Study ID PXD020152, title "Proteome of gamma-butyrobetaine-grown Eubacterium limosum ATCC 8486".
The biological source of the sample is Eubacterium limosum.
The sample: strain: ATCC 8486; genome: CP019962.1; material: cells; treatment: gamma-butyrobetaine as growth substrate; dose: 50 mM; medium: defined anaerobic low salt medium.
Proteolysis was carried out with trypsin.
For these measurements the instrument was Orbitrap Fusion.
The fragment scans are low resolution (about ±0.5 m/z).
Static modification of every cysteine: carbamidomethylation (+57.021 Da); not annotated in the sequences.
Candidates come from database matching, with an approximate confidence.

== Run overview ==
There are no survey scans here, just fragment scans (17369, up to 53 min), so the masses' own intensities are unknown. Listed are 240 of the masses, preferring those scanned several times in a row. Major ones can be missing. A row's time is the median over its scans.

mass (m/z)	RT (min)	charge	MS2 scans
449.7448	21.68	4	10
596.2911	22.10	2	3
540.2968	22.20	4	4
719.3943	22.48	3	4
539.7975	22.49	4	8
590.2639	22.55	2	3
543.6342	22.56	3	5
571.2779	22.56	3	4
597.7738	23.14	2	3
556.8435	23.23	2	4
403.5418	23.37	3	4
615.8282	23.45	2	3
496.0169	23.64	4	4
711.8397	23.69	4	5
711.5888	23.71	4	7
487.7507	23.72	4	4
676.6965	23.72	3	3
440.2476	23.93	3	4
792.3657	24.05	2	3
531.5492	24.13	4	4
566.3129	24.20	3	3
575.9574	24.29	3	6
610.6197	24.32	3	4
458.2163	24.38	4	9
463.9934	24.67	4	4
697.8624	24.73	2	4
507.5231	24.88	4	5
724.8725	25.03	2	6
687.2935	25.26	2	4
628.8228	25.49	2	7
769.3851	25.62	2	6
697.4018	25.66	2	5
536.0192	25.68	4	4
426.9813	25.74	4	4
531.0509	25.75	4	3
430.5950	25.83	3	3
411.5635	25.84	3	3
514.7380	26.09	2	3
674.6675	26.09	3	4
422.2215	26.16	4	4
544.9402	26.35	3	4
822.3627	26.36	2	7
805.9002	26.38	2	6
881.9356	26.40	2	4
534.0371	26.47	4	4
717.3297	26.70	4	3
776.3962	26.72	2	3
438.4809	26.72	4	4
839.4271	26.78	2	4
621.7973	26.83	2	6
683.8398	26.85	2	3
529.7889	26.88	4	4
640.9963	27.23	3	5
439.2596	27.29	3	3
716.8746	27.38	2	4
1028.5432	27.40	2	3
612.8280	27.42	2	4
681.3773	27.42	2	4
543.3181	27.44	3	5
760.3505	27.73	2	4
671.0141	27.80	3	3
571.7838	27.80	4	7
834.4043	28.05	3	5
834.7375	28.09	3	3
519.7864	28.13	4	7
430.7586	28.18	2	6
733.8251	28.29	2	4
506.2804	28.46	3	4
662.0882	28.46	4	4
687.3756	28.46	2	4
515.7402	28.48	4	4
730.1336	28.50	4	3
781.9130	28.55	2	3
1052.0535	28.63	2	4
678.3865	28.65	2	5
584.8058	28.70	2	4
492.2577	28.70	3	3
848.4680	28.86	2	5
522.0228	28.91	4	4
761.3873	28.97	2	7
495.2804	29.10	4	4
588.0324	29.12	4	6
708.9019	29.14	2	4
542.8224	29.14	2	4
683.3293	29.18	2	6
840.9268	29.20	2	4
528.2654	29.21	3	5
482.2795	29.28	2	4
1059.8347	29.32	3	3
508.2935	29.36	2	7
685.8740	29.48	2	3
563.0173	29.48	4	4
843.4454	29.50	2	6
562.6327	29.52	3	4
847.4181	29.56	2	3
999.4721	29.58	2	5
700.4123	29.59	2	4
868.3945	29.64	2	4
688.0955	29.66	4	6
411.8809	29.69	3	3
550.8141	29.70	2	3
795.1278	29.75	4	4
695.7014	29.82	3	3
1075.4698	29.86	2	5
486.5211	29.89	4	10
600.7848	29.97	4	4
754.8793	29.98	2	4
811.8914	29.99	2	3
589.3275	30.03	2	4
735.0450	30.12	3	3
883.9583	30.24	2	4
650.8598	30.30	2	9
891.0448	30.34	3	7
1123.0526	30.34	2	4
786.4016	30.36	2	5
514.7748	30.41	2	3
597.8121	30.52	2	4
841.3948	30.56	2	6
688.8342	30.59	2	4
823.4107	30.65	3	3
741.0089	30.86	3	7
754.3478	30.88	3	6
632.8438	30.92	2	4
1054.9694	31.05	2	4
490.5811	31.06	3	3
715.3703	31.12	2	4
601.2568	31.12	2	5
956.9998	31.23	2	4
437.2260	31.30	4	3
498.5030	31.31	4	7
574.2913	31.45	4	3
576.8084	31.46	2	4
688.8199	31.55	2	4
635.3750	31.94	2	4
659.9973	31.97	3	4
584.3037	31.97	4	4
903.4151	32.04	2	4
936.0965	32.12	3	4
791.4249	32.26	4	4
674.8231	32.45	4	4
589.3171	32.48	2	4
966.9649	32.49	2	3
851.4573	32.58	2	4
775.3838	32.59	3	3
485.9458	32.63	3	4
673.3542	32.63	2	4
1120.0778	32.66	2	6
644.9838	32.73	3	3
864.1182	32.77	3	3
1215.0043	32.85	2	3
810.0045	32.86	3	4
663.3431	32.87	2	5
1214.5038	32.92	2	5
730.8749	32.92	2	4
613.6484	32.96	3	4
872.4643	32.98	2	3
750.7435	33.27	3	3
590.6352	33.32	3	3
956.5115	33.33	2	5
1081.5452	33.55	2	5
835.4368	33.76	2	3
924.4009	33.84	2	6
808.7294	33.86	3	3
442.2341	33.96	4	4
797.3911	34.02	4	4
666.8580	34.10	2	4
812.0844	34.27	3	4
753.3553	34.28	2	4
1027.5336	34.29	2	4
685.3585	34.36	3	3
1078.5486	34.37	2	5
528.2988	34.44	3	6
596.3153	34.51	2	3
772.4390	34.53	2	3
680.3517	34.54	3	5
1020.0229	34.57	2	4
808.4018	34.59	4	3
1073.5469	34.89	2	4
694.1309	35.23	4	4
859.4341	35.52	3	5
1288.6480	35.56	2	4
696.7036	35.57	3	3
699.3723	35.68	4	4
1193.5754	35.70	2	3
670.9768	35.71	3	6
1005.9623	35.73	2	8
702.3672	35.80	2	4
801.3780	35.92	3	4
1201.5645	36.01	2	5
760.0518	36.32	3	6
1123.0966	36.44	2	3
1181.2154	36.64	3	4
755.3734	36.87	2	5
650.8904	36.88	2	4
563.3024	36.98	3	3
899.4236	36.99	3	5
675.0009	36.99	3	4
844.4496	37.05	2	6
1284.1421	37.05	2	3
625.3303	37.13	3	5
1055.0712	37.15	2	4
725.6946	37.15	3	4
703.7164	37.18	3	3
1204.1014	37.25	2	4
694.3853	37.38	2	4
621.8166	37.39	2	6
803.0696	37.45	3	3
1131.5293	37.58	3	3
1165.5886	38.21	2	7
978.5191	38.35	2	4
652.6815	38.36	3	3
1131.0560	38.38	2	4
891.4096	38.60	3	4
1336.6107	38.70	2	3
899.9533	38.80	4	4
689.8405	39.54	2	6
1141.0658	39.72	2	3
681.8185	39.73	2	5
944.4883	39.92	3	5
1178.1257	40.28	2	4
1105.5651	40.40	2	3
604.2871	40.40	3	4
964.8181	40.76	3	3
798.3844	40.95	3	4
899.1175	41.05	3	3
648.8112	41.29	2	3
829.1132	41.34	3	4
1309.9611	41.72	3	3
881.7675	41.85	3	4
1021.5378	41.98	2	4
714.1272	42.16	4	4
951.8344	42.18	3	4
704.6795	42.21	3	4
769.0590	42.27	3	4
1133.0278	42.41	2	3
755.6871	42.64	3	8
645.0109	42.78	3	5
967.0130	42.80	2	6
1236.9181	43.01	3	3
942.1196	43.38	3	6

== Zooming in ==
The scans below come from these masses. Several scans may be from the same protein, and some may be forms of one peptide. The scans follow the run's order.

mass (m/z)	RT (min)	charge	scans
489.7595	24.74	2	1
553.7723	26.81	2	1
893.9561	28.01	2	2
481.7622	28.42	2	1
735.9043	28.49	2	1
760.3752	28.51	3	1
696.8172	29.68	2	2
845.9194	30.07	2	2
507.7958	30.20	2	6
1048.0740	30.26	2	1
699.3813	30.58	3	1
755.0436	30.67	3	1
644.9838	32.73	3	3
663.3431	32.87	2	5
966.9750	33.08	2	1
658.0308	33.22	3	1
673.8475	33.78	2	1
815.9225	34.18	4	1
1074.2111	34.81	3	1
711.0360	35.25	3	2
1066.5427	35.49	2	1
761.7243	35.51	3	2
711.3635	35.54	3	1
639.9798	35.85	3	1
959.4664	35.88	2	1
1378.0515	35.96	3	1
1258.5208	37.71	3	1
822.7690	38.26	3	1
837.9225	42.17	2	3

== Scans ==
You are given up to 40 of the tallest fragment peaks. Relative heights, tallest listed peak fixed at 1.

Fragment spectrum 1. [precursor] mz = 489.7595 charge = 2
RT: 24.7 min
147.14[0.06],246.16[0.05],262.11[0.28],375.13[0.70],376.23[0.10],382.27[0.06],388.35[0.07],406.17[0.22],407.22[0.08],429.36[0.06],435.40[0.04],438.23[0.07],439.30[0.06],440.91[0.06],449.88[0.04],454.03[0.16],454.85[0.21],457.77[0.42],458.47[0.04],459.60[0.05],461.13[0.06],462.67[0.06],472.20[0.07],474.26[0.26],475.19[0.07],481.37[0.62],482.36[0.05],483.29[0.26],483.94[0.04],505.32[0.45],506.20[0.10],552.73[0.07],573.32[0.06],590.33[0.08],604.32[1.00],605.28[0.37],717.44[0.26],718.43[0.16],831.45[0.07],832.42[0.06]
Match: M(+15.99)NIVVCVK
Conf.: 0.99
Other candidates: n/a
Marked peaks: y1 147.14; y2 246.16; b2 262.11; b3 375.13; b3 iso1 376.23; y3 406.17; y3 iso1 407.22; b4 474.26; b4 iso1 475.19; y4 505.32; y4 iso1 506.20; b5 573.32; y5 604.32; y5 iso1 605.28; y6 717.44; y7 831.45; b7 832.42

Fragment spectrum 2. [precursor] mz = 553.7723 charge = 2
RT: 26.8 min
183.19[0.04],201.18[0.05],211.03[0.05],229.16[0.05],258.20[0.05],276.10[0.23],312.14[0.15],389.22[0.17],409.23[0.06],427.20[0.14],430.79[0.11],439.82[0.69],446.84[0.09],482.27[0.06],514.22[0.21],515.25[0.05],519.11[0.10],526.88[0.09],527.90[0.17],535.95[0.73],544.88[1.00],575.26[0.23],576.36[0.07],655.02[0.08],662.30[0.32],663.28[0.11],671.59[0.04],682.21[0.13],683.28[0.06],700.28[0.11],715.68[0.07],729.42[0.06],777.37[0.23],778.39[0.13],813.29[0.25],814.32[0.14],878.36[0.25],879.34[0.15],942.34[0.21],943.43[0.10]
Match: EVTDSWIEK
Conf.: 0.99
Other candidates: n/a
Marked peaks: a2 201.18; b2-H2O 211.03; b2 229.16; y2-H2O 258.20; y2 276.10; b3-H2O 312.14; y3 389.22; b4-H2O 427.20; y7-H2O++ 430.79; y7++ 439.82; b5-H2O 514.22; b5-H2O iso1 515.25; parent-H2O++ 544.88; y4 575.26; y4 iso1 576.36; y5 662.30; y5 iso1 663.28; b6-H2O 700.28; y6 777.37; y6 iso1 778.39; b7-H2O 813.29; b7-H2O iso1 814.32; y7 878.36; y7 iso1 879.34; b8-H2O 942.34; b8-H2O iso1 943.43

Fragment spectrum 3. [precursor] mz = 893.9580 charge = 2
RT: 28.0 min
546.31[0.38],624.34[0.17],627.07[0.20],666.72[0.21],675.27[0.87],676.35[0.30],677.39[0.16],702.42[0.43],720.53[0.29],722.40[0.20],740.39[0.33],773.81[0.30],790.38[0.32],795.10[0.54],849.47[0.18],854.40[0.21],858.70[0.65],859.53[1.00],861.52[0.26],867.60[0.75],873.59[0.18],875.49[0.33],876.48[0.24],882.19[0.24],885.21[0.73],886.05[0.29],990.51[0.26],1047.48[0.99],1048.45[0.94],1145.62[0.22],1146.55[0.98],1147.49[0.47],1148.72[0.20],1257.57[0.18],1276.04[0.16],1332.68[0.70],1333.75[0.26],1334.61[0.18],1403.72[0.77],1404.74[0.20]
Match: GAIAAAGEVGTVDEWGKR
Conf.: 0.99
Other candidates: n/a
Marked peaks: y4 546.31; b8-NH3 624.34; y12++ 666.72; y5 675.27; y5 iso1 676.35; y13++ 702.42; b9-H2O 722.40; b9 740.39; y6 790.38; parent-H2O++ 885.21; y8 990.51; y9 1047.48; y10 1146.55; y10 iso1 1147.49; y11-H2O 1257.57; y12 1332.68; y12 iso1 1333.75; y13 1403.72; y13 iso1 1404.74

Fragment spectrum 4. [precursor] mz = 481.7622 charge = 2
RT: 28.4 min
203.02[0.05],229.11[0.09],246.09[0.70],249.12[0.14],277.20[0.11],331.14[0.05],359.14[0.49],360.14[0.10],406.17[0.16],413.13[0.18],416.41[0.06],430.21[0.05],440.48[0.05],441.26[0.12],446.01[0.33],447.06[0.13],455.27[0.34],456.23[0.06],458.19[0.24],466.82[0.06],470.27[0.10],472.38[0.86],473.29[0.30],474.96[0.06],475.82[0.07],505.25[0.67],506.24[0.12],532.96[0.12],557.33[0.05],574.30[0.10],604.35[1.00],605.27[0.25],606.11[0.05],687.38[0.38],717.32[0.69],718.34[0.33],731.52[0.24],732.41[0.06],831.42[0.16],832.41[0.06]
Compared with scan 1, this peptide measures about 15.99 Da lighter. Recurring here: scan 1's y3, y4, y5 and y7. Shifted by that mass: scan 1's b3 to 359.14, b4 to 458.19, b5 to 557.33.
Match: MNIVVCVK
Conf.: 0.99
Other candidates: n/a
Marked peaks: b2-NH3 or y2-NH3 229.11; b2 or y2 246.09; a3 331.14; b3 359.14; b3 iso1 360.14; y3 406.17; y7++ 416.41; a4 430.21; b4-NH3 441.26; b4 458.19; parent-H2O++ 472.38; y4 505.25; y4 iso1 506.24; b5 557.33; y5 604.35; y5 iso1 605.27; y6 or b6 717.32; y7 831.42; y7 iso1 832.41

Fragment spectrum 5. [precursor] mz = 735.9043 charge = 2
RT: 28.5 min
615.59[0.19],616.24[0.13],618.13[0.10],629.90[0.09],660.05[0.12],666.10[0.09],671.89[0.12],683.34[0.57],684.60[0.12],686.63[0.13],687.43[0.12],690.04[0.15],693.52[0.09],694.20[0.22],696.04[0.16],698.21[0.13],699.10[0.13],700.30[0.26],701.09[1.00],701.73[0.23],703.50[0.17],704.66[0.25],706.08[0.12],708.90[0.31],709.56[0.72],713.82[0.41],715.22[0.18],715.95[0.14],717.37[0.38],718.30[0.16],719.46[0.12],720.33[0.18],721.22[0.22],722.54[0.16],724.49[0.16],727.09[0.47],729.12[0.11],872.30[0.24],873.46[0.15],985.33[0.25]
Match: IVSSVISQMHLEK
Conf.: 0.90
Other candidates: n/a
Marked peaks: parent-H2O++ 727.09; y7 872.30; y7 iso1 873.46; y8 985.33

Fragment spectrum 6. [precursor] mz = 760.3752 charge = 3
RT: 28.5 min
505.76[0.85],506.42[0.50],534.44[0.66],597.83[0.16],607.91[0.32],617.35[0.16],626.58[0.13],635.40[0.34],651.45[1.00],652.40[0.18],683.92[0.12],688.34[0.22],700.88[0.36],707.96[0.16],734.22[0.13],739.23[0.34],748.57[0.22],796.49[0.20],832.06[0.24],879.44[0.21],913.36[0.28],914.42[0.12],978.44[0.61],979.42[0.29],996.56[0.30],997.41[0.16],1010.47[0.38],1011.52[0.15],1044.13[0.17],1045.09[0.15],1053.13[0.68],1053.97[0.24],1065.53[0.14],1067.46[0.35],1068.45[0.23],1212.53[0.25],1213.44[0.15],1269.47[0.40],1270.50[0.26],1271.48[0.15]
Match: DANGAHITVVSM(+15.99)GPPQADDVLR
Conf.: 0.90
Other candidates: n/a
Marked peaks: y9++ 505.76; y10++ 534.44; b12-H2O++ 597.83; y11++ 607.91; y5 617.35; b13++ 635.40; y12++ 651.45; b14++ 683.92; y6 688.34; y13++ 700.88; b16++ 796.49; b17++ 832.06; b9 879.44; y8 913.36; y8 iso1 914.42; b10 978.44; b10 iso1 979.42; b20++ 996.56; y9 1010.47; y9 iso1 1011.52; b21-H2O++ 1044.13; b21++ 1053.13; b11 1065.53; y10 1067.46; y10 iso1 1068.45; b12 1212.53; b12 iso1 1213.44; b13 1269.47; b13 iso1 1270.50

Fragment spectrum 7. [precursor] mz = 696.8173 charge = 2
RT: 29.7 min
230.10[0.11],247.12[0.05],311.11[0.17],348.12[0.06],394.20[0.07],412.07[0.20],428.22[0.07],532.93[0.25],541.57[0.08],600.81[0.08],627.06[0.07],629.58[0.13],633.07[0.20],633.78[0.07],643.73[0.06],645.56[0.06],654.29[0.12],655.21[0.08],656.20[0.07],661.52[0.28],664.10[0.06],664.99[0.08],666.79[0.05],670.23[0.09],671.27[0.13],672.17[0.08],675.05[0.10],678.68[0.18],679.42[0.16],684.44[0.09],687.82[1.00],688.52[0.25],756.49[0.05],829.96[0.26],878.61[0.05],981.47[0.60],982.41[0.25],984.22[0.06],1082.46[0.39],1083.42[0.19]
Match: YM(+15.99)TPGGVFDAYR
Conf.: 0.90
Other candidates: n/a
Marked peaks: b2 311.11; b3-H2O 394.20; b3 412.07; y10-H2O++ 532.93; y5-NH3 654.29; y5 671.27; parent-H2O++ 687.82; parent-NH3++ 688.52; y9 981.47; y9 iso1 982.41; b9 984.22; y10 1082.46; y10 iso1 1083.42

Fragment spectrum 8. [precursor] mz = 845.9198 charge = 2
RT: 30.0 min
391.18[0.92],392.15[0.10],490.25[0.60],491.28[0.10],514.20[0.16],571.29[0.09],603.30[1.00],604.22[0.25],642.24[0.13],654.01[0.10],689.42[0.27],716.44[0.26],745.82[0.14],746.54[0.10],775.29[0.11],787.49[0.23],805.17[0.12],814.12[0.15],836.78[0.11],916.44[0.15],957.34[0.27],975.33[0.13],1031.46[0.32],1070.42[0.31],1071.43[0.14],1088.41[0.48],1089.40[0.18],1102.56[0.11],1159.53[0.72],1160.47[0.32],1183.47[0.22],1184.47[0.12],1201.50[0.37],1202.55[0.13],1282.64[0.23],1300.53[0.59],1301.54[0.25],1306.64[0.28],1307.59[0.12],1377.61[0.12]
Match: EALAM(+15.99)GADEAILVTDR
Conf.: 0.99
Other candidates: n/a
Marked peaks: y3 391.18; y3 iso1 392.15; y4 490.25; y4 iso1 491.28; b5-H2O 514.20; b6-H2O or y11-H2O++ 571.29; y5 603.30; y5 iso1 604.22; b7-H2O 642.24; y12++ 654.01; y13++ 689.42; y6 716.44; y14++ 745.82; b8 775.29; y7 787.49; parent-H2O++ 836.78; y8 916.44; b10-H2O 957.34; b10 975.33; y9 1031.46; b11-H2O 1070.42; b11-H2O iso1 1071.43; b11 1088.41; b11 iso1 1089.40; y10 1102.56; y11 1159.53; y11 iso1 1160.47; b12-H2O 1183.47; b12-H2O iso1 1184.47; b12 1201.50; b12 iso1 1202.55; b13-H2O 1282.64; b13 1300.53; b13 iso1 1301.54; y12 1306.64; y12 iso1 1307.59; y13 1377.61

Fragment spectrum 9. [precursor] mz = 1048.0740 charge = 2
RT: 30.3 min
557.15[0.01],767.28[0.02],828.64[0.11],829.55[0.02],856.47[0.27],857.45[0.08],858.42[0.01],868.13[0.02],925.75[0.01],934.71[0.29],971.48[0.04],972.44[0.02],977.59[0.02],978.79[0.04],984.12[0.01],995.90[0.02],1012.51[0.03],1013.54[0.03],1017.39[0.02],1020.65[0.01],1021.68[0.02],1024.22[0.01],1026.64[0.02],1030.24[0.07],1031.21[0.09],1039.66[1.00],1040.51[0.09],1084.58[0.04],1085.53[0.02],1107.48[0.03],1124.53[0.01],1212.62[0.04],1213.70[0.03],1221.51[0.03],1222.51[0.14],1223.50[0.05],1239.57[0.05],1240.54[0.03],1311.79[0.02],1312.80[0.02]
Match: QVPDTNEVKLDPVTGTLIR
Conf.: 0.90
Other candidates: n/a
Marked peaks: b7-NH3 767.28; y15++ 828.64; y8 856.47; y8 iso1 857.45; y17++ 934.71; y9 971.48; y9 iso1 972.44; y10 1084.58; y10 iso1 1085.53; b10-NH3 1107.48; b10 1124.53; y11 1212.62; y11 iso1 1213.70; b11-H2O 1221.51; b11-NH3 1222.51; b11-NH3 iso1 1223.50; b11 1239.57; b11 iso1 1240.54; y12 1311.79; y12 iso1 1312.80

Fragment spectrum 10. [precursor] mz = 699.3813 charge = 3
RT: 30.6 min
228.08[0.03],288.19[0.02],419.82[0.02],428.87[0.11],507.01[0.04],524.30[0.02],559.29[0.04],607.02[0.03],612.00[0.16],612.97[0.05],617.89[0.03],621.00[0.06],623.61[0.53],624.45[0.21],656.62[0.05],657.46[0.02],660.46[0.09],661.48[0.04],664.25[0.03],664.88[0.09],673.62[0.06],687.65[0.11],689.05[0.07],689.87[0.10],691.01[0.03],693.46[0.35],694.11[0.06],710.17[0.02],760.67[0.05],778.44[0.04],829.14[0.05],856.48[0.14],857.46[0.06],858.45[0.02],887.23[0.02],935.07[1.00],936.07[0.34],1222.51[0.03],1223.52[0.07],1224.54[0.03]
Compared with scan 9, this peptide measures about 0.99 Da heavier. Shared peaks include scan 9's y8, y15++ and y17++.
Match: QVPDTN(+0.98)EVKLDPVTGTLIR
Conf.: 0.85
Other candidates: other (confidence 0.15)
Marked peaks: b2 228.08; y2 288.19; y8++ 428.87; b9++ 507.01; y5 559.29; y11++ 607.02; b11-H2O++ 612.00; b11++ 621.00; y17+++ 623.61; y6 660.46; y6 iso1 661.48; parent-H2O+++ 693.46; y14++ 778.44; y15++ 829.14; y8 856.48; y8 iso1 857.46; y17++ 935.07; b11-H2O 1222.51; b11-NH3 1223.52; b11-NH3 iso1 1224.54

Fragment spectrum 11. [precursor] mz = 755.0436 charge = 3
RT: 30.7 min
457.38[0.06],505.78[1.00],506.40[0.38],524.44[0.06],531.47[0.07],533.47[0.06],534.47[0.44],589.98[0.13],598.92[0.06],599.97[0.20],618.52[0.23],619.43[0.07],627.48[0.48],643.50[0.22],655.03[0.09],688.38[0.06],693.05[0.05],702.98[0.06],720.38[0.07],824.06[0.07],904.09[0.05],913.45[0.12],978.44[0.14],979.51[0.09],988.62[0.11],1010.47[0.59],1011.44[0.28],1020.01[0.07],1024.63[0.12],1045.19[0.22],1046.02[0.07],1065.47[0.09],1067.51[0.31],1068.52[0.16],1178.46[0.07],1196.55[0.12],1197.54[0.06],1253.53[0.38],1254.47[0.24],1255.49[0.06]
Against scan 6, the neutral mass is about 15.99 Da lighter. The peaks in common include that scan's b10, b11, y6, y8, y9, y9++, y10 and y10++. Moved by the same mass, divided by the ion's charge: that scan's b12 to 1196.55, b13 to 1253.53, b13++ to 627.48, b17++ to 824.06, b20++ to 988.62.
Match: DANGAHITVVSMGPPQADDVLR
Conf.: 0.90
Other candidates: n/a
Marked peaks: y8++ 457.38; y9++ 505.78; b11-H2O++ 524.44; b11++ 533.47; y10++ 534.47; b12-H2O++ 589.98; b12++ 598.92; y11++ 599.97; b13-H2O++ 618.52; b13++ 627.48; y12++ 643.50; y19+++ 655.03; y6 688.38; b17++ 824.06; y8 913.45; b10 978.44; b10 iso1 979.51; b20++ 988.62; y9 1010.47; y9 iso1 1011.44; b21++ 1045.19; b11 1065.47; y10 1067.51; y10 iso1 1068.52; b12-H2O 1178.46; b12 1196.55; b12 iso1 1197.54; b13 1253.53; b13 iso1 1254.47

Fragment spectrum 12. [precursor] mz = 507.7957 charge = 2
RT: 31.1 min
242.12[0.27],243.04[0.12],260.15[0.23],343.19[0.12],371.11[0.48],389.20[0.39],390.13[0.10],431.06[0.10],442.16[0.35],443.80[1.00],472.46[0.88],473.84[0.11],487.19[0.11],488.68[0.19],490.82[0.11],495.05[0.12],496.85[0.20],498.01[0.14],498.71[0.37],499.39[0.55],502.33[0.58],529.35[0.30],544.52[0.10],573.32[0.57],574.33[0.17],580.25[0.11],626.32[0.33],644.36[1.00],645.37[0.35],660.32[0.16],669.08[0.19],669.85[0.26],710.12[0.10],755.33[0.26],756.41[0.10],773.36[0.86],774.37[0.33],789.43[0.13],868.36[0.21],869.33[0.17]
Match: AGLEAALELK
Conf.: 0.99
Other candidates: n/a
Marked peaks: b3 242.12; y2 260.15; a4 343.19; b4 371.11; y3 389.20; y3 iso1 390.13; b5 442.16; y8++ 443.80; y9++ 472.46; parent-H2O++ 498.71; y4 502.33; y5 573.32; y5 iso1 574.33; b7 626.32; y6 644.36; y6 iso1 645.37; b8 755.33; y7 773.36; y7 iso1 774.37; b9 868.36

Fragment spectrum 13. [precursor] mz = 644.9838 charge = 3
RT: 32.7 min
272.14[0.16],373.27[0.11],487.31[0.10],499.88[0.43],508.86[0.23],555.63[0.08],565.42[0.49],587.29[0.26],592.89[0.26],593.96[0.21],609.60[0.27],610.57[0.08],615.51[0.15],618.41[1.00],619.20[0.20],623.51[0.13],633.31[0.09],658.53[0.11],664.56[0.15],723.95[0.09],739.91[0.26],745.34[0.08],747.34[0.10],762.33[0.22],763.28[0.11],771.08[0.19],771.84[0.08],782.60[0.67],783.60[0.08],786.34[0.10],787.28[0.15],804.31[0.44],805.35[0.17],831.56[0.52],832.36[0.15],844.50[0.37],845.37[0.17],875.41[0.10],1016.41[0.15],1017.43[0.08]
Match: VQM(+15.99)PCLVTALGEMNTPR
Conf.: 0.99
Other candidates: n/a
Marked peaks: y2 272.14; y3 373.27; y4 487.31; b9-H2O++ 499.88; b9++ 508.86; b10++ 565.42; y5 618.41; b12++ 658.53; b13++ 723.95; b6 745.34; y6 747.34; y7-H2O 786.34; y7-NH3 787.28; y7 804.31; y7 iso1 805.35; b15++ 831.56; b7 or y15-H2O++ 844.50; b9 1016.41; b9 iso1 1017.43

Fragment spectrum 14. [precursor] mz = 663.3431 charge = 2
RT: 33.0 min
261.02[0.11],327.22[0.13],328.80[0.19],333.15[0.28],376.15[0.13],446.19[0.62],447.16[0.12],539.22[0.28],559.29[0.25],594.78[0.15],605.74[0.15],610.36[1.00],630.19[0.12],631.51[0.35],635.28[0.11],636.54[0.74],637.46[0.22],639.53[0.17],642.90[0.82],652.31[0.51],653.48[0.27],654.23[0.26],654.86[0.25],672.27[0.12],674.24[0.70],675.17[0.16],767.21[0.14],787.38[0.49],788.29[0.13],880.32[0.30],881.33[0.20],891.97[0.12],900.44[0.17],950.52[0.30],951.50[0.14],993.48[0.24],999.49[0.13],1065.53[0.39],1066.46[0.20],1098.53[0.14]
Match: M(+15.99)LDYDLIITGR
Conf.: 0.99
Other candidates: n/a
Marked peaks: b2 261.02; y3 333.15; b3 376.15; y4 446.19; y4 iso1 447.16; b4 539.22; y5 559.29; b5 654.23; y6 672.27; b6 767.21; y7 787.38; y7 iso1 788.29; b7 880.32; b7 iso1 881.33; y8 950.52; y8 iso1 951.50; b8 993.48; y9 1065.53; y9 iso1 1066.46

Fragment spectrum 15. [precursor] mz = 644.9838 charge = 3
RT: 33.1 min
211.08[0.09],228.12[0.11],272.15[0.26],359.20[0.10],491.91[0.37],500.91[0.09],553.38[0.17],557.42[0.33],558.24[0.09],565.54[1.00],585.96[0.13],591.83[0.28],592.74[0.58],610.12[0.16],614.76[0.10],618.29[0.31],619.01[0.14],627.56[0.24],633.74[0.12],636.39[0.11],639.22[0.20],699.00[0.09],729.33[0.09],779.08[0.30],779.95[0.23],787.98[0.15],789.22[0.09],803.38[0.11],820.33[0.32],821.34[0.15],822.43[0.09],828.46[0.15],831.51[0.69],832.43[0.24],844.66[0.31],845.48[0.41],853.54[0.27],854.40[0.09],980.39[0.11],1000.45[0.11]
Match: VQMPCLVTALGEM(+15.99)NTPR
Conf.: 0.90
Other candidates: n/a
Marked peaks: b2-NH3 211.08; b2 228.12; y2 272.15; b3 359.20; b9-H2O++ 491.91; b9++ 500.91; y10++ 553.38; b10++ 557.42; b11++ 585.96; parent-H2O+++ 639.22; b6 729.33; y14-H2O++ 779.08; y14++ 787.98; y7-NH3 803.38; y7 820.33; y7 iso1 821.34; b7 828.46; b15++ 831.51; y15++ 853.54; b9 1000.45

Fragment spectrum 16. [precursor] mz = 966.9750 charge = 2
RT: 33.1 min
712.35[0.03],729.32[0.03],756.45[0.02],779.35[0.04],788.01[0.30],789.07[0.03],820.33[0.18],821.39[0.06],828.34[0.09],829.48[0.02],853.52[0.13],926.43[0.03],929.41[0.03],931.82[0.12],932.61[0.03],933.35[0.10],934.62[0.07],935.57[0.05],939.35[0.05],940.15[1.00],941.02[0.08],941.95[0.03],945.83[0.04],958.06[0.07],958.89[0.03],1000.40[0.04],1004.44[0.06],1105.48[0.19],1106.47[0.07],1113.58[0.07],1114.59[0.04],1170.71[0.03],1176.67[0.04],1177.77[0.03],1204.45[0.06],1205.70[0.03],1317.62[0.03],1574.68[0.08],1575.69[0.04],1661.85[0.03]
The same neutral mass as scan 15, at another charge and at about the same time. The peaks in common include that scan's b6, b7, b9, y7, y14++ and y15++.
Match: VQMPCLVTALGEM(+15.99)NTPR
Conf.: 0.99
Other candidates: n/a
Marked peaks: b6-NH3 712.35; b6 729.32; y14++ 788.01; y7 820.33; y7 iso1 821.39; b7 828.34; b7 iso1 829.48; y15++ 853.52; b8 929.41; y8 933.35; parent-H2O++ 958.06; b9 1000.40; y9 1004.44; y10 1105.48; y10 iso1 1106.47; b10 1113.58; b10 iso1 1114.59; y11 1204.45; y12 1317.62; y14 1574.68; y14 iso1 1575.69; b15 1661.85

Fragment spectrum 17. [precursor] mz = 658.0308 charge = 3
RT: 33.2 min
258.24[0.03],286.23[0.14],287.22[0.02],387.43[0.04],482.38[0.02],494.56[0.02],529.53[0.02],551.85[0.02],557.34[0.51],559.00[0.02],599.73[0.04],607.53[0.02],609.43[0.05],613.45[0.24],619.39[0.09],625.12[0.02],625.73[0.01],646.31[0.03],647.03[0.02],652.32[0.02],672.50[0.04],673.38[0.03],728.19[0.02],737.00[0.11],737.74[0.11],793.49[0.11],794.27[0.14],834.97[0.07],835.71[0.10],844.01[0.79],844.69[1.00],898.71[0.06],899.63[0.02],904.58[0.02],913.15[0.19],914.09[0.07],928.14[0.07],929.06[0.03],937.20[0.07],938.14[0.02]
Match: VWTLENIEVDKTNIGLK
Conf.: 0.99
Other candidates: n/a
Marked peaks: a2 258.24; b2 286.23; y9++ 494.56; y15-H2O+++ or y15-NH3+++ 557.34; y16-H2O+++ or y16-NH3+++ 619.39; y16+++ 625.12; y12++ 672.50; y13++ 737.00; y14++ 793.49; y15-H2O++ 834.97; y15++ 844.01; b16-H2O++ 904.58; y16-H2O++ 928.14; y16++ 937.20

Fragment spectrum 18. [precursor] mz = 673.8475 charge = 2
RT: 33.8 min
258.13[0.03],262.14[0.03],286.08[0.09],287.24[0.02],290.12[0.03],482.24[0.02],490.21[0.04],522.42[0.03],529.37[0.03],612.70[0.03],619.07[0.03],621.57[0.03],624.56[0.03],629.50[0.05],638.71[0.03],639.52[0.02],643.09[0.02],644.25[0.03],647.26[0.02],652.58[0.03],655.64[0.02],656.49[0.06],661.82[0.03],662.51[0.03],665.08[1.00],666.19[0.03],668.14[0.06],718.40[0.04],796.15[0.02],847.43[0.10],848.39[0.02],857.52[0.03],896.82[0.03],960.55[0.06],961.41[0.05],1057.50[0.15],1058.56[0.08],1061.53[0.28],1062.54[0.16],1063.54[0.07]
Match: VWTLEN(+0.98)IEVDK
Conf.: 0.95
Other candidates: n/a
Marked peaks: a2 258.13; y2 262.14; b2 286.08; b4-H2O 482.24; y4 490.21; parent-H2O++ 665.08; y6 718.40; y7 847.43; y7 iso1 848.39; b7 857.52; y8 960.55; a9 1057.50; y9 1061.53; y9 iso1 1062.54

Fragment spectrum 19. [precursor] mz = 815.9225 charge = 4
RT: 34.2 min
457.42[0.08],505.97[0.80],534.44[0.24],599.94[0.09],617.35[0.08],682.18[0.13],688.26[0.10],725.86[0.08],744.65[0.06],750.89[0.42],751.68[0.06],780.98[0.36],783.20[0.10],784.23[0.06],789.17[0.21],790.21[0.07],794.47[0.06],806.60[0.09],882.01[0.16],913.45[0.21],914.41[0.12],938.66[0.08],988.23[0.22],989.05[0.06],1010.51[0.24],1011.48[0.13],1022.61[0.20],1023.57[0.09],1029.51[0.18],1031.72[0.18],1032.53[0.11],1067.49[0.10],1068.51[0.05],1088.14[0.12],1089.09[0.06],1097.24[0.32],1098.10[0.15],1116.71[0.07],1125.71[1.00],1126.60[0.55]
Match: AGLEAALELKDAN(+0.98)GAHITVVSMGPPQADDVLR selected as M+1
Conf.: 0.85
Other candidates: other (confidence 0.15)
Marked peaks: y8++ 457.42; y9++ 505.97; y10++ 534.44; y11++ 599.94; y5 617.35; y6 688.26; b23+++ 750.89; b24+++ 783.20; b27+++ 882.01; y8 913.45; y8 iso1 914.41; b19++ 938.66; b20++ 988.23; y9 1010.51; y9 iso1 1011.48; b21-H2O++ 1022.61; b31+++ 1029.51; b21++ 1031.72; y10 1067.49; y10 iso1 1068.51; b22-H2O++ 1088.14; b22++ 1097.24; b23-H2O++ 1116.71; b23++ 1125.71

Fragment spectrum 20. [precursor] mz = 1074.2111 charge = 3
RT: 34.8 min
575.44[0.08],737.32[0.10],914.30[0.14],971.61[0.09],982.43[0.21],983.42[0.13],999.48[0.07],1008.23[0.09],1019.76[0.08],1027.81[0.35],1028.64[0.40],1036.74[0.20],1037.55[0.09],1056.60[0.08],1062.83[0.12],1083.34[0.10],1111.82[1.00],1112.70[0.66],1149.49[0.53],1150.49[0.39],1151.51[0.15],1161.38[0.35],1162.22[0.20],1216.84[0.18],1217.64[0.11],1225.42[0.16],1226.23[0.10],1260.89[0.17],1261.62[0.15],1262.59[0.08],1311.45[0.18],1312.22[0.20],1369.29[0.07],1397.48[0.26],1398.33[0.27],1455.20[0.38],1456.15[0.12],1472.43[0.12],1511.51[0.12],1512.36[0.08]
Match: QAIDGDTAQVGPQIAEHLNIPNISYAEDIK
Conf.: 0.90
Other candidates: n/a
Marked peaks: y16++ or b18-H2O++ 914.30; b10-NH3 982.43; b10-NH3 iso1 983.42; b10 999.48; y28+++ 1008.23; b20-H2O++ 1027.81; b20++ 1036.74; b11 1056.60; y19++ 1083.34; y20++ 1111.82; y10 1149.49; y10 iso1 1150.49; y21++ 1161.38; y22++ 1225.42; y23++ 1260.89; y24++ 1311.45; y26++ 1397.48; y27++ 1455.20; b28-H2O++ 1472.43; y28++ 1511.51

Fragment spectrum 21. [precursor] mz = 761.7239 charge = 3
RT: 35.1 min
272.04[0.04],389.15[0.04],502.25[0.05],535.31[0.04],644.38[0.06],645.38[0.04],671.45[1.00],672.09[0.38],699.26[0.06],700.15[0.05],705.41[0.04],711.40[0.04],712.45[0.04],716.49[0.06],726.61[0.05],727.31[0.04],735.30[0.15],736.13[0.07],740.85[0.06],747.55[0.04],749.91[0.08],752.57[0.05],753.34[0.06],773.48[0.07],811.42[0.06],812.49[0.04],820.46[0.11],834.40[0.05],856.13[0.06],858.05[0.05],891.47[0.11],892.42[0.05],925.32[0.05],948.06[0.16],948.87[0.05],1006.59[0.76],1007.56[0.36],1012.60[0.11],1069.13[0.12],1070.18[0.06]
Compared with scan 12, the neutral mass is about 1268.57 Da heavier. Recurring here: that scan's y3, y4, y6 and y7.
Match: DGVPSIMNPDDKAGLEAALELK
Conf.: 0.99
Other candidates: n/a
Marked peaks: b3 272.04; y3 389.15; y4 502.25; y6 644.38; b14++ 699.26; y14++ 735.30; y7 773.48; b16++ 820.46; b17++ 856.13; y16++ 858.05; b18++ 891.47; b19++ 948.06; y19++ 1006.59; b20++ 1012.60; b21++ 1069.13

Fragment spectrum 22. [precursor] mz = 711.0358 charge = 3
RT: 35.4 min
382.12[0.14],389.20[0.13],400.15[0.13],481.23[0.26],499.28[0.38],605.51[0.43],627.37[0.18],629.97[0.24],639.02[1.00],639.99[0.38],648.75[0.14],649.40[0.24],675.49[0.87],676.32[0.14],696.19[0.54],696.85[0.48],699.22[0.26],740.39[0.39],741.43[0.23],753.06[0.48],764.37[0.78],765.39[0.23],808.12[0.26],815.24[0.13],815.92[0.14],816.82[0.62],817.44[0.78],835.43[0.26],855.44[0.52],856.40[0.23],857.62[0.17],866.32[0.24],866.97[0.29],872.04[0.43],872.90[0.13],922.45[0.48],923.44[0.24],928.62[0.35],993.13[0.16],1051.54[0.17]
Match: AAGTVVQLDPQESADFLLEK
Conf.: 0.99
Other candidates: n/a
Marked peaks: b5-H2O 382.12; y3 389.20; b5 400.15; b6-H2O 481.23; b6 499.28; b12++ 605.51; b7 627.37; y11-H2O++ 629.97; y11++ 639.02; b13++ 648.75; y5 649.40; b14-H2O++ 675.49; y12++ 696.19; b8 740.39; b8 iso1 741.43; y13++ 753.06; y6 764.37; y6 iso1 765.39; y14-H2O++ 808.12; b16++ 815.24; y14++ 816.82; y7 835.43; b9 855.44; b9 iso1 856.40; y15++ 866.32; b17++ 872.04; y8 922.45; y8 iso1 923.44; b18++ 928.62; b19++ 993.13; y9 1051.54

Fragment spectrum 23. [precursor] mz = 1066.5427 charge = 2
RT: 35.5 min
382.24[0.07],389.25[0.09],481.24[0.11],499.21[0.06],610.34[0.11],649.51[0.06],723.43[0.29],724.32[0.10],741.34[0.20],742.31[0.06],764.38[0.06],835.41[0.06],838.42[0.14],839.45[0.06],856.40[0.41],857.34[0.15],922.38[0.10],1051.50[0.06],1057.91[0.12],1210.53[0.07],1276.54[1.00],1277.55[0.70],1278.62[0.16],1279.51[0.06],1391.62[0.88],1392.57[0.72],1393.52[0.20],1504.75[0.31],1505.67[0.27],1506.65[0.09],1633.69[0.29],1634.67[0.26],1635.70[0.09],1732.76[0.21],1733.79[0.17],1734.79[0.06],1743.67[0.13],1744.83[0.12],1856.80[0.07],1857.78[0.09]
Relative to scan 22, this peptide measures about 0.99 Da heavier. Recurring here: scan 22's b6, y3, y5, y6, y7, y8 and y9.
Match: AAGTVVQ(+0.98)LDPQESADFLLEK
Conf.: 0.98
Other candidates: n/a
Marked peaks: b5-H2O 382.24; y3 389.25; b6-H2O 481.24; b6 499.21; b7-H2O 610.34; y5 649.51; b8-H2O 723.43; b8 741.34; b8 iso1 742.31; y6 764.38; y7 835.41; b9-H2O 838.42; b9 856.40; b9 iso1 857.34; y8 922.38; y9 1051.50; b12 1210.53; y11 1276.54; y11 iso1 1277.55; y12 1391.62; y12 iso1 1392.57; y13 1504.75; y13 iso1 1505.67; y14 1633.69; y14 iso1 1634.67; y15 1732.76; y15 iso1 1733.79; b17 1743.67; b17 iso1 1744.83; b18 1856.80; b18 iso1 1857.78

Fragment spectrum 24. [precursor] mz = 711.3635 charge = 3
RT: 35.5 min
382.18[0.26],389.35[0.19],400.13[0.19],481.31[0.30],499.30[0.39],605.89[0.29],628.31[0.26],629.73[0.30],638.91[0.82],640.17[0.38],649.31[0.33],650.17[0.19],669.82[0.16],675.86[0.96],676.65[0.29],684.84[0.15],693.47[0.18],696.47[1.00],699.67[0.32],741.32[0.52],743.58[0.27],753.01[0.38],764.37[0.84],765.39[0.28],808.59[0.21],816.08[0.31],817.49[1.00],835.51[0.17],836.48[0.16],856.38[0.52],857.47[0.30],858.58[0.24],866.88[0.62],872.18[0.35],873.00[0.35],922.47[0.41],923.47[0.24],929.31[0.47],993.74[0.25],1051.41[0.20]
The same neutral mass as scan 23, at another charge and at about the same time. Shared peaks include that scan's b6, b8, b9, y5, y6, y7, y8 and y9.
Match: AAGTVVQ(+0.98)LDPQESADFLLEK
Conf.: 0.99
Other candidates: n/a
Marked peaks: b5-H2O 382.18; b5 400.13; b6 499.30; b12++ 605.89; b7 628.31; y11++ 638.91; y5 649.31; b14-H2O++ 675.86; b14++ 684.84; y12++ 696.47; b8 741.32; y13++ 753.01; y6 764.37; y6 iso1 765.39; y14-H2O++ 808.59; b16++ 816.08; y14++ 817.49; y7 835.51; b9 856.38; b9 iso1 857.47; y15++ 866.88; y8 922.47; y8 iso1 923.47; b18++ 929.31; b19++ 993.74; y9 1051.41

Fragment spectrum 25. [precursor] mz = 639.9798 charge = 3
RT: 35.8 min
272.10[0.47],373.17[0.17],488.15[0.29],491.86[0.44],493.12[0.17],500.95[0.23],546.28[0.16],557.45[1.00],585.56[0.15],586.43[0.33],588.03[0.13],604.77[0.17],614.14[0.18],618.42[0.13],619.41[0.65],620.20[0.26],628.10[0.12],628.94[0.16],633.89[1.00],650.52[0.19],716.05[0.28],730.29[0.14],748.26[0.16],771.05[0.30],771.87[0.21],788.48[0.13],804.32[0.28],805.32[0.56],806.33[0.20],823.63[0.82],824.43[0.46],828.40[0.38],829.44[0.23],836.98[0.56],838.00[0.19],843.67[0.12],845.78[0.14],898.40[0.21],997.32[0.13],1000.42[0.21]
Relative to scan 13, this peptide measures about 15.01 Da lighter. The peaks in common include scan 13's y2 and y3. Moved by the same mass, divided by the ion's charge: that scan's b9++ to 500.95, b10++ to 557.45, b13++ to 716.05, b15++ to 823.63.
Match: VQMPCLVTALGEMN(+0.98)TPR
Conf.: 0.95
Other candidates: n/a
Marked peaks: y2 272.10; y3 373.17; y4 488.15; b9-H2O++ 491.86; b9++ 500.95; b10++ 557.45; y5 619.41; parent-H2O+++ 633.89; b12++ 650.52; b13++ 716.05; y6-H2O 730.29; y6 748.26; y7 805.32; y7 iso1 806.33; b15++ 823.63; b7 828.40; b7 iso1 829.44; y15++ 845.78; b9 1000.42

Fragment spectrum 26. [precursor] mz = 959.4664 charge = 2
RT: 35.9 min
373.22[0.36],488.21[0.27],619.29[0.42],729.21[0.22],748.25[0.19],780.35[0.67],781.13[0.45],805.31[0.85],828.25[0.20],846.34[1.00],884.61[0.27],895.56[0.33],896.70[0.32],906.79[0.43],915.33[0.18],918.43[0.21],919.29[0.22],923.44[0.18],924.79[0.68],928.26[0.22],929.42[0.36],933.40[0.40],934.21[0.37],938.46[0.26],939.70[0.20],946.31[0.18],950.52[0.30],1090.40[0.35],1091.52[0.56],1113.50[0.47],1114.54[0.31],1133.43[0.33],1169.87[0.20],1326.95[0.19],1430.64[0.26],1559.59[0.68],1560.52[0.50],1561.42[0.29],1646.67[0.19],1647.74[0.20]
Same neutral mass as scan 25, in a different charge state and at about the same time. Recurring here: scan 25's b7, y3, y4, y5, y6 and y7.
Match: VQMPCLVTALGEMN(+0.98)TPR
Conf.: 0.98
Other candidates: n/a
Marked peaks: y3 373.22; y4 488.21; y5 619.29; b6 729.21; y6 748.25; y14++ 780.35; y7 805.31; b7 828.25; y15++ 846.34; y8 918.43; b8 929.42; parent-H2O++ 950.52; y10 1090.40; b10 1113.50; b10 iso1 1114.54; b13 1430.64; y14 1559.59; y14 iso1 1560.52; b15 1646.67; b15 iso1 1647.74

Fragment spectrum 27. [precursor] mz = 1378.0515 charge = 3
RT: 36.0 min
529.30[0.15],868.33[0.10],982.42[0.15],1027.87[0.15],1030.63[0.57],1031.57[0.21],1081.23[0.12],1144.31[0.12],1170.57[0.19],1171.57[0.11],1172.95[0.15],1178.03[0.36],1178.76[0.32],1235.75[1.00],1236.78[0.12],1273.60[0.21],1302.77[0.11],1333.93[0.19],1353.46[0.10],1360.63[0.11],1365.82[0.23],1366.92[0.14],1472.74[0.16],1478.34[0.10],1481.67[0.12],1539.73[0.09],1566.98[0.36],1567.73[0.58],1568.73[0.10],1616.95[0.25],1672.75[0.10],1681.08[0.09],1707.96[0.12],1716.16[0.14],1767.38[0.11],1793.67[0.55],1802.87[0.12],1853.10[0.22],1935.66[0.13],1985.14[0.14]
Match: QAIDGDTAQVGPQIAEHLNIPNISYAEDIKVEGDAVIVK selected as M+1
Conf.: 0.30
Other candidates: QAIDGDTAQVGPQIAEHLN(+0.98)IPNISYAEDIKVEGDAVIVK (confidence 0.15); QAIDGDTAQVGPQIAEHLNIPN(+0.98)ISYAEDIKVEGDAVIVK (confidence 0.05); other (confidence 0.50)
The extra dalton could be deamidation or an isotope peak.
Marked peaks, taking the likeliest candidate: y5 529.30; y16++ 868.33; b10-NH3 or y18++ 982.42; b20-H2O++ or b20-NH3++ 1027.87; y19++ 1030.63; y11 1170.57; y11 iso1 1171.57; y33+++ 1178.03; y35+++ 1235.75; y24++ 1333.93; y29++ 1566.98; y32++ or b32++ 1716.16

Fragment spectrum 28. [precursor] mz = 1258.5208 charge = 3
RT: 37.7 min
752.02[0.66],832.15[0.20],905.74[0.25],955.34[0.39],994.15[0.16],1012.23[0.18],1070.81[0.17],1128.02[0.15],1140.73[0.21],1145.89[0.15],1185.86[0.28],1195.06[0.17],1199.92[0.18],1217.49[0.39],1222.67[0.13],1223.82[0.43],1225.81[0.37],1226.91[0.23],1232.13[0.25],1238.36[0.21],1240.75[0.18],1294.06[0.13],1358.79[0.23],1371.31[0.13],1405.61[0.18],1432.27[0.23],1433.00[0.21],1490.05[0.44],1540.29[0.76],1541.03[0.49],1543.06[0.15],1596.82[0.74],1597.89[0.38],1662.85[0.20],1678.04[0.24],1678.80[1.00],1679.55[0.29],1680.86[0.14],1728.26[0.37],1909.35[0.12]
Match: unassigned

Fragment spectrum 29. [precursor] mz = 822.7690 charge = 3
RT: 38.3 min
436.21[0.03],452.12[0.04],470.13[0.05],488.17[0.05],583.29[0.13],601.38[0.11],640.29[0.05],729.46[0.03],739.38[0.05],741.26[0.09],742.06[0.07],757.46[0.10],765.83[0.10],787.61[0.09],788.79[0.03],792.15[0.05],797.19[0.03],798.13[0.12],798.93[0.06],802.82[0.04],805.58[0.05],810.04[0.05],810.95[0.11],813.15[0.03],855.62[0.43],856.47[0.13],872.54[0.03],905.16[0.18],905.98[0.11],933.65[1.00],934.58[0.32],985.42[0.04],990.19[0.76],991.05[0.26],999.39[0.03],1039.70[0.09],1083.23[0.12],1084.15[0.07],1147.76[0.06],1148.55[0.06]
Match: TAESVLGVDLPDEQIAGFINHIK
Conf.: 0.90
Other candidates: n/a
Marked peaks: b5-H2O 470.13; b5 488.17; b6-H2O 583.29; b6 601.38; b7-H2O 640.29; a8 729.46; b8-H2O 739.38; y13++ 741.26; b8 757.46; y21+++ 765.83; y14++ 798.13; b16-H2O++ 810.95; y15++ 855.62; b9 872.54; y16++ 905.16; y17++ 933.65; b10 985.42; y18++ 990.19; y19++ 1039.70; y20++ 1083.23; y21++ 1147.76

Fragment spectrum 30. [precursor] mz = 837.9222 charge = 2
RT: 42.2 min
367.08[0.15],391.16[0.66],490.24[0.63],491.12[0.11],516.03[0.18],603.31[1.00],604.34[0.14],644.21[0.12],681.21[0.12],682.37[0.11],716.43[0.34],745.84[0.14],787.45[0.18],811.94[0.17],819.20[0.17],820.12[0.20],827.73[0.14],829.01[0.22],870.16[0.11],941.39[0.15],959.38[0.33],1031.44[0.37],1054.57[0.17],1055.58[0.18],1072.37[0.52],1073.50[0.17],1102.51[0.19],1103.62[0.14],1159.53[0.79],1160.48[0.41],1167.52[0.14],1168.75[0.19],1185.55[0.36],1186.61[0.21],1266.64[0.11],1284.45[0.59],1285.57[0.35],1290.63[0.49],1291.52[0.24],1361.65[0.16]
Against scan 8, the neutral mass is about 16.00 Da lighter. Recurring here: scan 8's y3, y4, y5, y6, y7, y9, y10 and y11. Moved by the same mass: that scan's b10 to 959.38, b11 to 1072.37, b12 to 1185.55, y12 to 1290.63, y13 to 1361.65.
Match: EALAMGADEAILVTDR
Conf.: 0.99
Other candidates: n/a
Marked peaks: b4-H2O 367.08; y3 391.16; y4 490.24; y4 iso1 491.12; y5 603.31; y5 iso1 604.34; b7 644.21; y13++ 681.21; y6 716.43; y7 787.45; parent-H2O++ 829.01; b10-H2O 941.39; b10 959.38; y9 1031.44; b11 1072.37; b11 iso1 1073.50; y10 1102.51; y10 iso1 1103.62; y11 1159.53; y11 iso1 1160.48; b12-H2O 1167.52; b12 1185.55; b12 iso1 1186.61; b13-H2O 1266.64; y12 1290.63; y12 iso1 1291.52; y13 1361.65

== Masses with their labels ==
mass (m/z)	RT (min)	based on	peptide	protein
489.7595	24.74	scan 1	M(+15.99)NIVVCVK	Electron transfer flavoprotein small subunit (A0AAC9W1U6)
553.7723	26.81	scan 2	EVTDSWIEK	rpsF
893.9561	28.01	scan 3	GAIAAAGEVGTVDEWGKR	rpsF
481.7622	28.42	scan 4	MNIVVCVK	Electron transfer flavoprotein small subunit (A0AAC9W1U6)
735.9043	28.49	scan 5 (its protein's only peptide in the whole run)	IVSSVISQMHLEK	ABC transporter ATP-binding protein (A0ABT5UNB8) (rests on one peptide)
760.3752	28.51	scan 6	DANGAHITVVSM(+15.99)GPPQADDVLR	Electron transfer flavoprotein small subunit (A0AAC9W1U6)
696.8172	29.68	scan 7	YM(+15.99)TPGGVFDAYR	Electron transfer flavoprotein small subunit (A0AAC9W1U6)
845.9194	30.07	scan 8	EALAM(+15.99)GADEAILVTDR	Electron transfer flavoprotein small subunit (A0AAC9W1U6)
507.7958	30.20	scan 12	AGLEAALELK	Electron transfer flavoprotein small subunit (A0AAC9W1U6)
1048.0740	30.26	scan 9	QVPDTNEVKLDPVTGTLIR	Electron transfer flavoprotein small subunit (A0AAC9W1U6)
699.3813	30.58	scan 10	QVPDTN(+0.98)EVKLDPVTGTLIR	Electron transfer flavoprotein small subunit (A0AAC9W1U6)
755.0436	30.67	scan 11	DANGAHITVVSMGPPQADDVLR	Electron transfer flavoprotein small subunit (A0AAC9W1U6)
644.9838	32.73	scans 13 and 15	VQM(+15.99)PCLVTALGEMNTPR	Electron transfer flavoprotein small subunit (A0AAC9W1U6)
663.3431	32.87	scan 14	M(+15.99)LDYDLIITGR	Electron transfer flavoprotein small subunit (A0AAC9W1U6)
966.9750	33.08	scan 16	VQMPCLVTALGEM(+15.99)NTPR	Electron transfer flavoprotein small subunit (A0AAC9W1U6)
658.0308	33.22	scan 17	VWTLENIEVDKTNIGLK	Electron transfer flavoprotein small subunit (A0AAC9W1U6)
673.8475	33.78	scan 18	VWTLEN(+0.98)IEVDK	Electron transfer flavoprotein small subunit (A0AAC9W1U6)
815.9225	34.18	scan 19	AGLEAALELKDAN(+0.98)GAHITVVSMGPPQADDVLR selected as M+1	Electron transfer flavoprotein small subunit (A0AAC9W1U6)
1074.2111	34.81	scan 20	QAIDGDTAQVGPQIAEHLNIPNISYAEDIK	Electron transfer flavoprotein small subunit (A0AAC9W1U6)
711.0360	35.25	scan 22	AAGTVVQLDPQESADFLLEK	Electron transfer flavoprotein small subunit (A0AAC9W1U6)
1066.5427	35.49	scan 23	AAGTVVQ(+0.98)LDPQESADFLLEK	Electron transfer flavoprotein small subunit (A0AAC9W1U6)
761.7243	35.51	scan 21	DGVPSIMNPDDKAGLEAALELK	Electron transfer flavoprotein small subunit (A0AAC9W1U6)
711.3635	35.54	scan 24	AAGTVVQ(+0.98)LDPQESADFLLEK	Electron transfer flavoprotein small subunit (A0AAC9W1U6)
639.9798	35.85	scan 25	VQMPCLVTALGEMN(+0.98)TPR	Electron transfer flavoprotein small subunit (A0AAC9W1U6)
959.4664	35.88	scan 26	VQMPCLVTALGEMN(+0.98)TPR	Electron transfer flavoprotein small subunit (A0AAC9W1U6)
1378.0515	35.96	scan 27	QAIDGDTAQVGPQIAEHLNIPNISYAEDIKVEGDAVIVK selected as M+1 (only a guess)	Electron transfer flavoprotein small subunit (A0AAC9W1U6), if the peptide is right
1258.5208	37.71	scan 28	no label	-
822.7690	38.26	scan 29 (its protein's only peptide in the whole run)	TAESVLGVDLPDEQIAGFINHIK	Nif11 domain-containing protein (A0AAC9QWZ7) (rests on one peptide)
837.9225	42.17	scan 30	EALAMGADEAILVTDR	Electron transfer flavoprotein small subunit (A0AAC9W1U6)

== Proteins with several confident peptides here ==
- Scans 1, 4, 6, 7, 8, 9, 10, 11, 12, 13, 14, 15, 16, 17, 18, 19, 20, 21, 22, 23, 24, 25, 26 and 30: 14 peptides of Electron transfer flavoprotein small subunit (B2M23_01175, A0AAC9W1U6). These scans cover residues 1-87, 107-147, 168-196, 202-218 and 234-253 of its 260 residues. Scan 27 may belong here too.
- Scans 2 and 3: 2 peptides of Small ribosomal subunit protein bS6 (rpsF, A0A0U2VS47). These scans cover residues 17-25 and 28-45 of its 95 residues.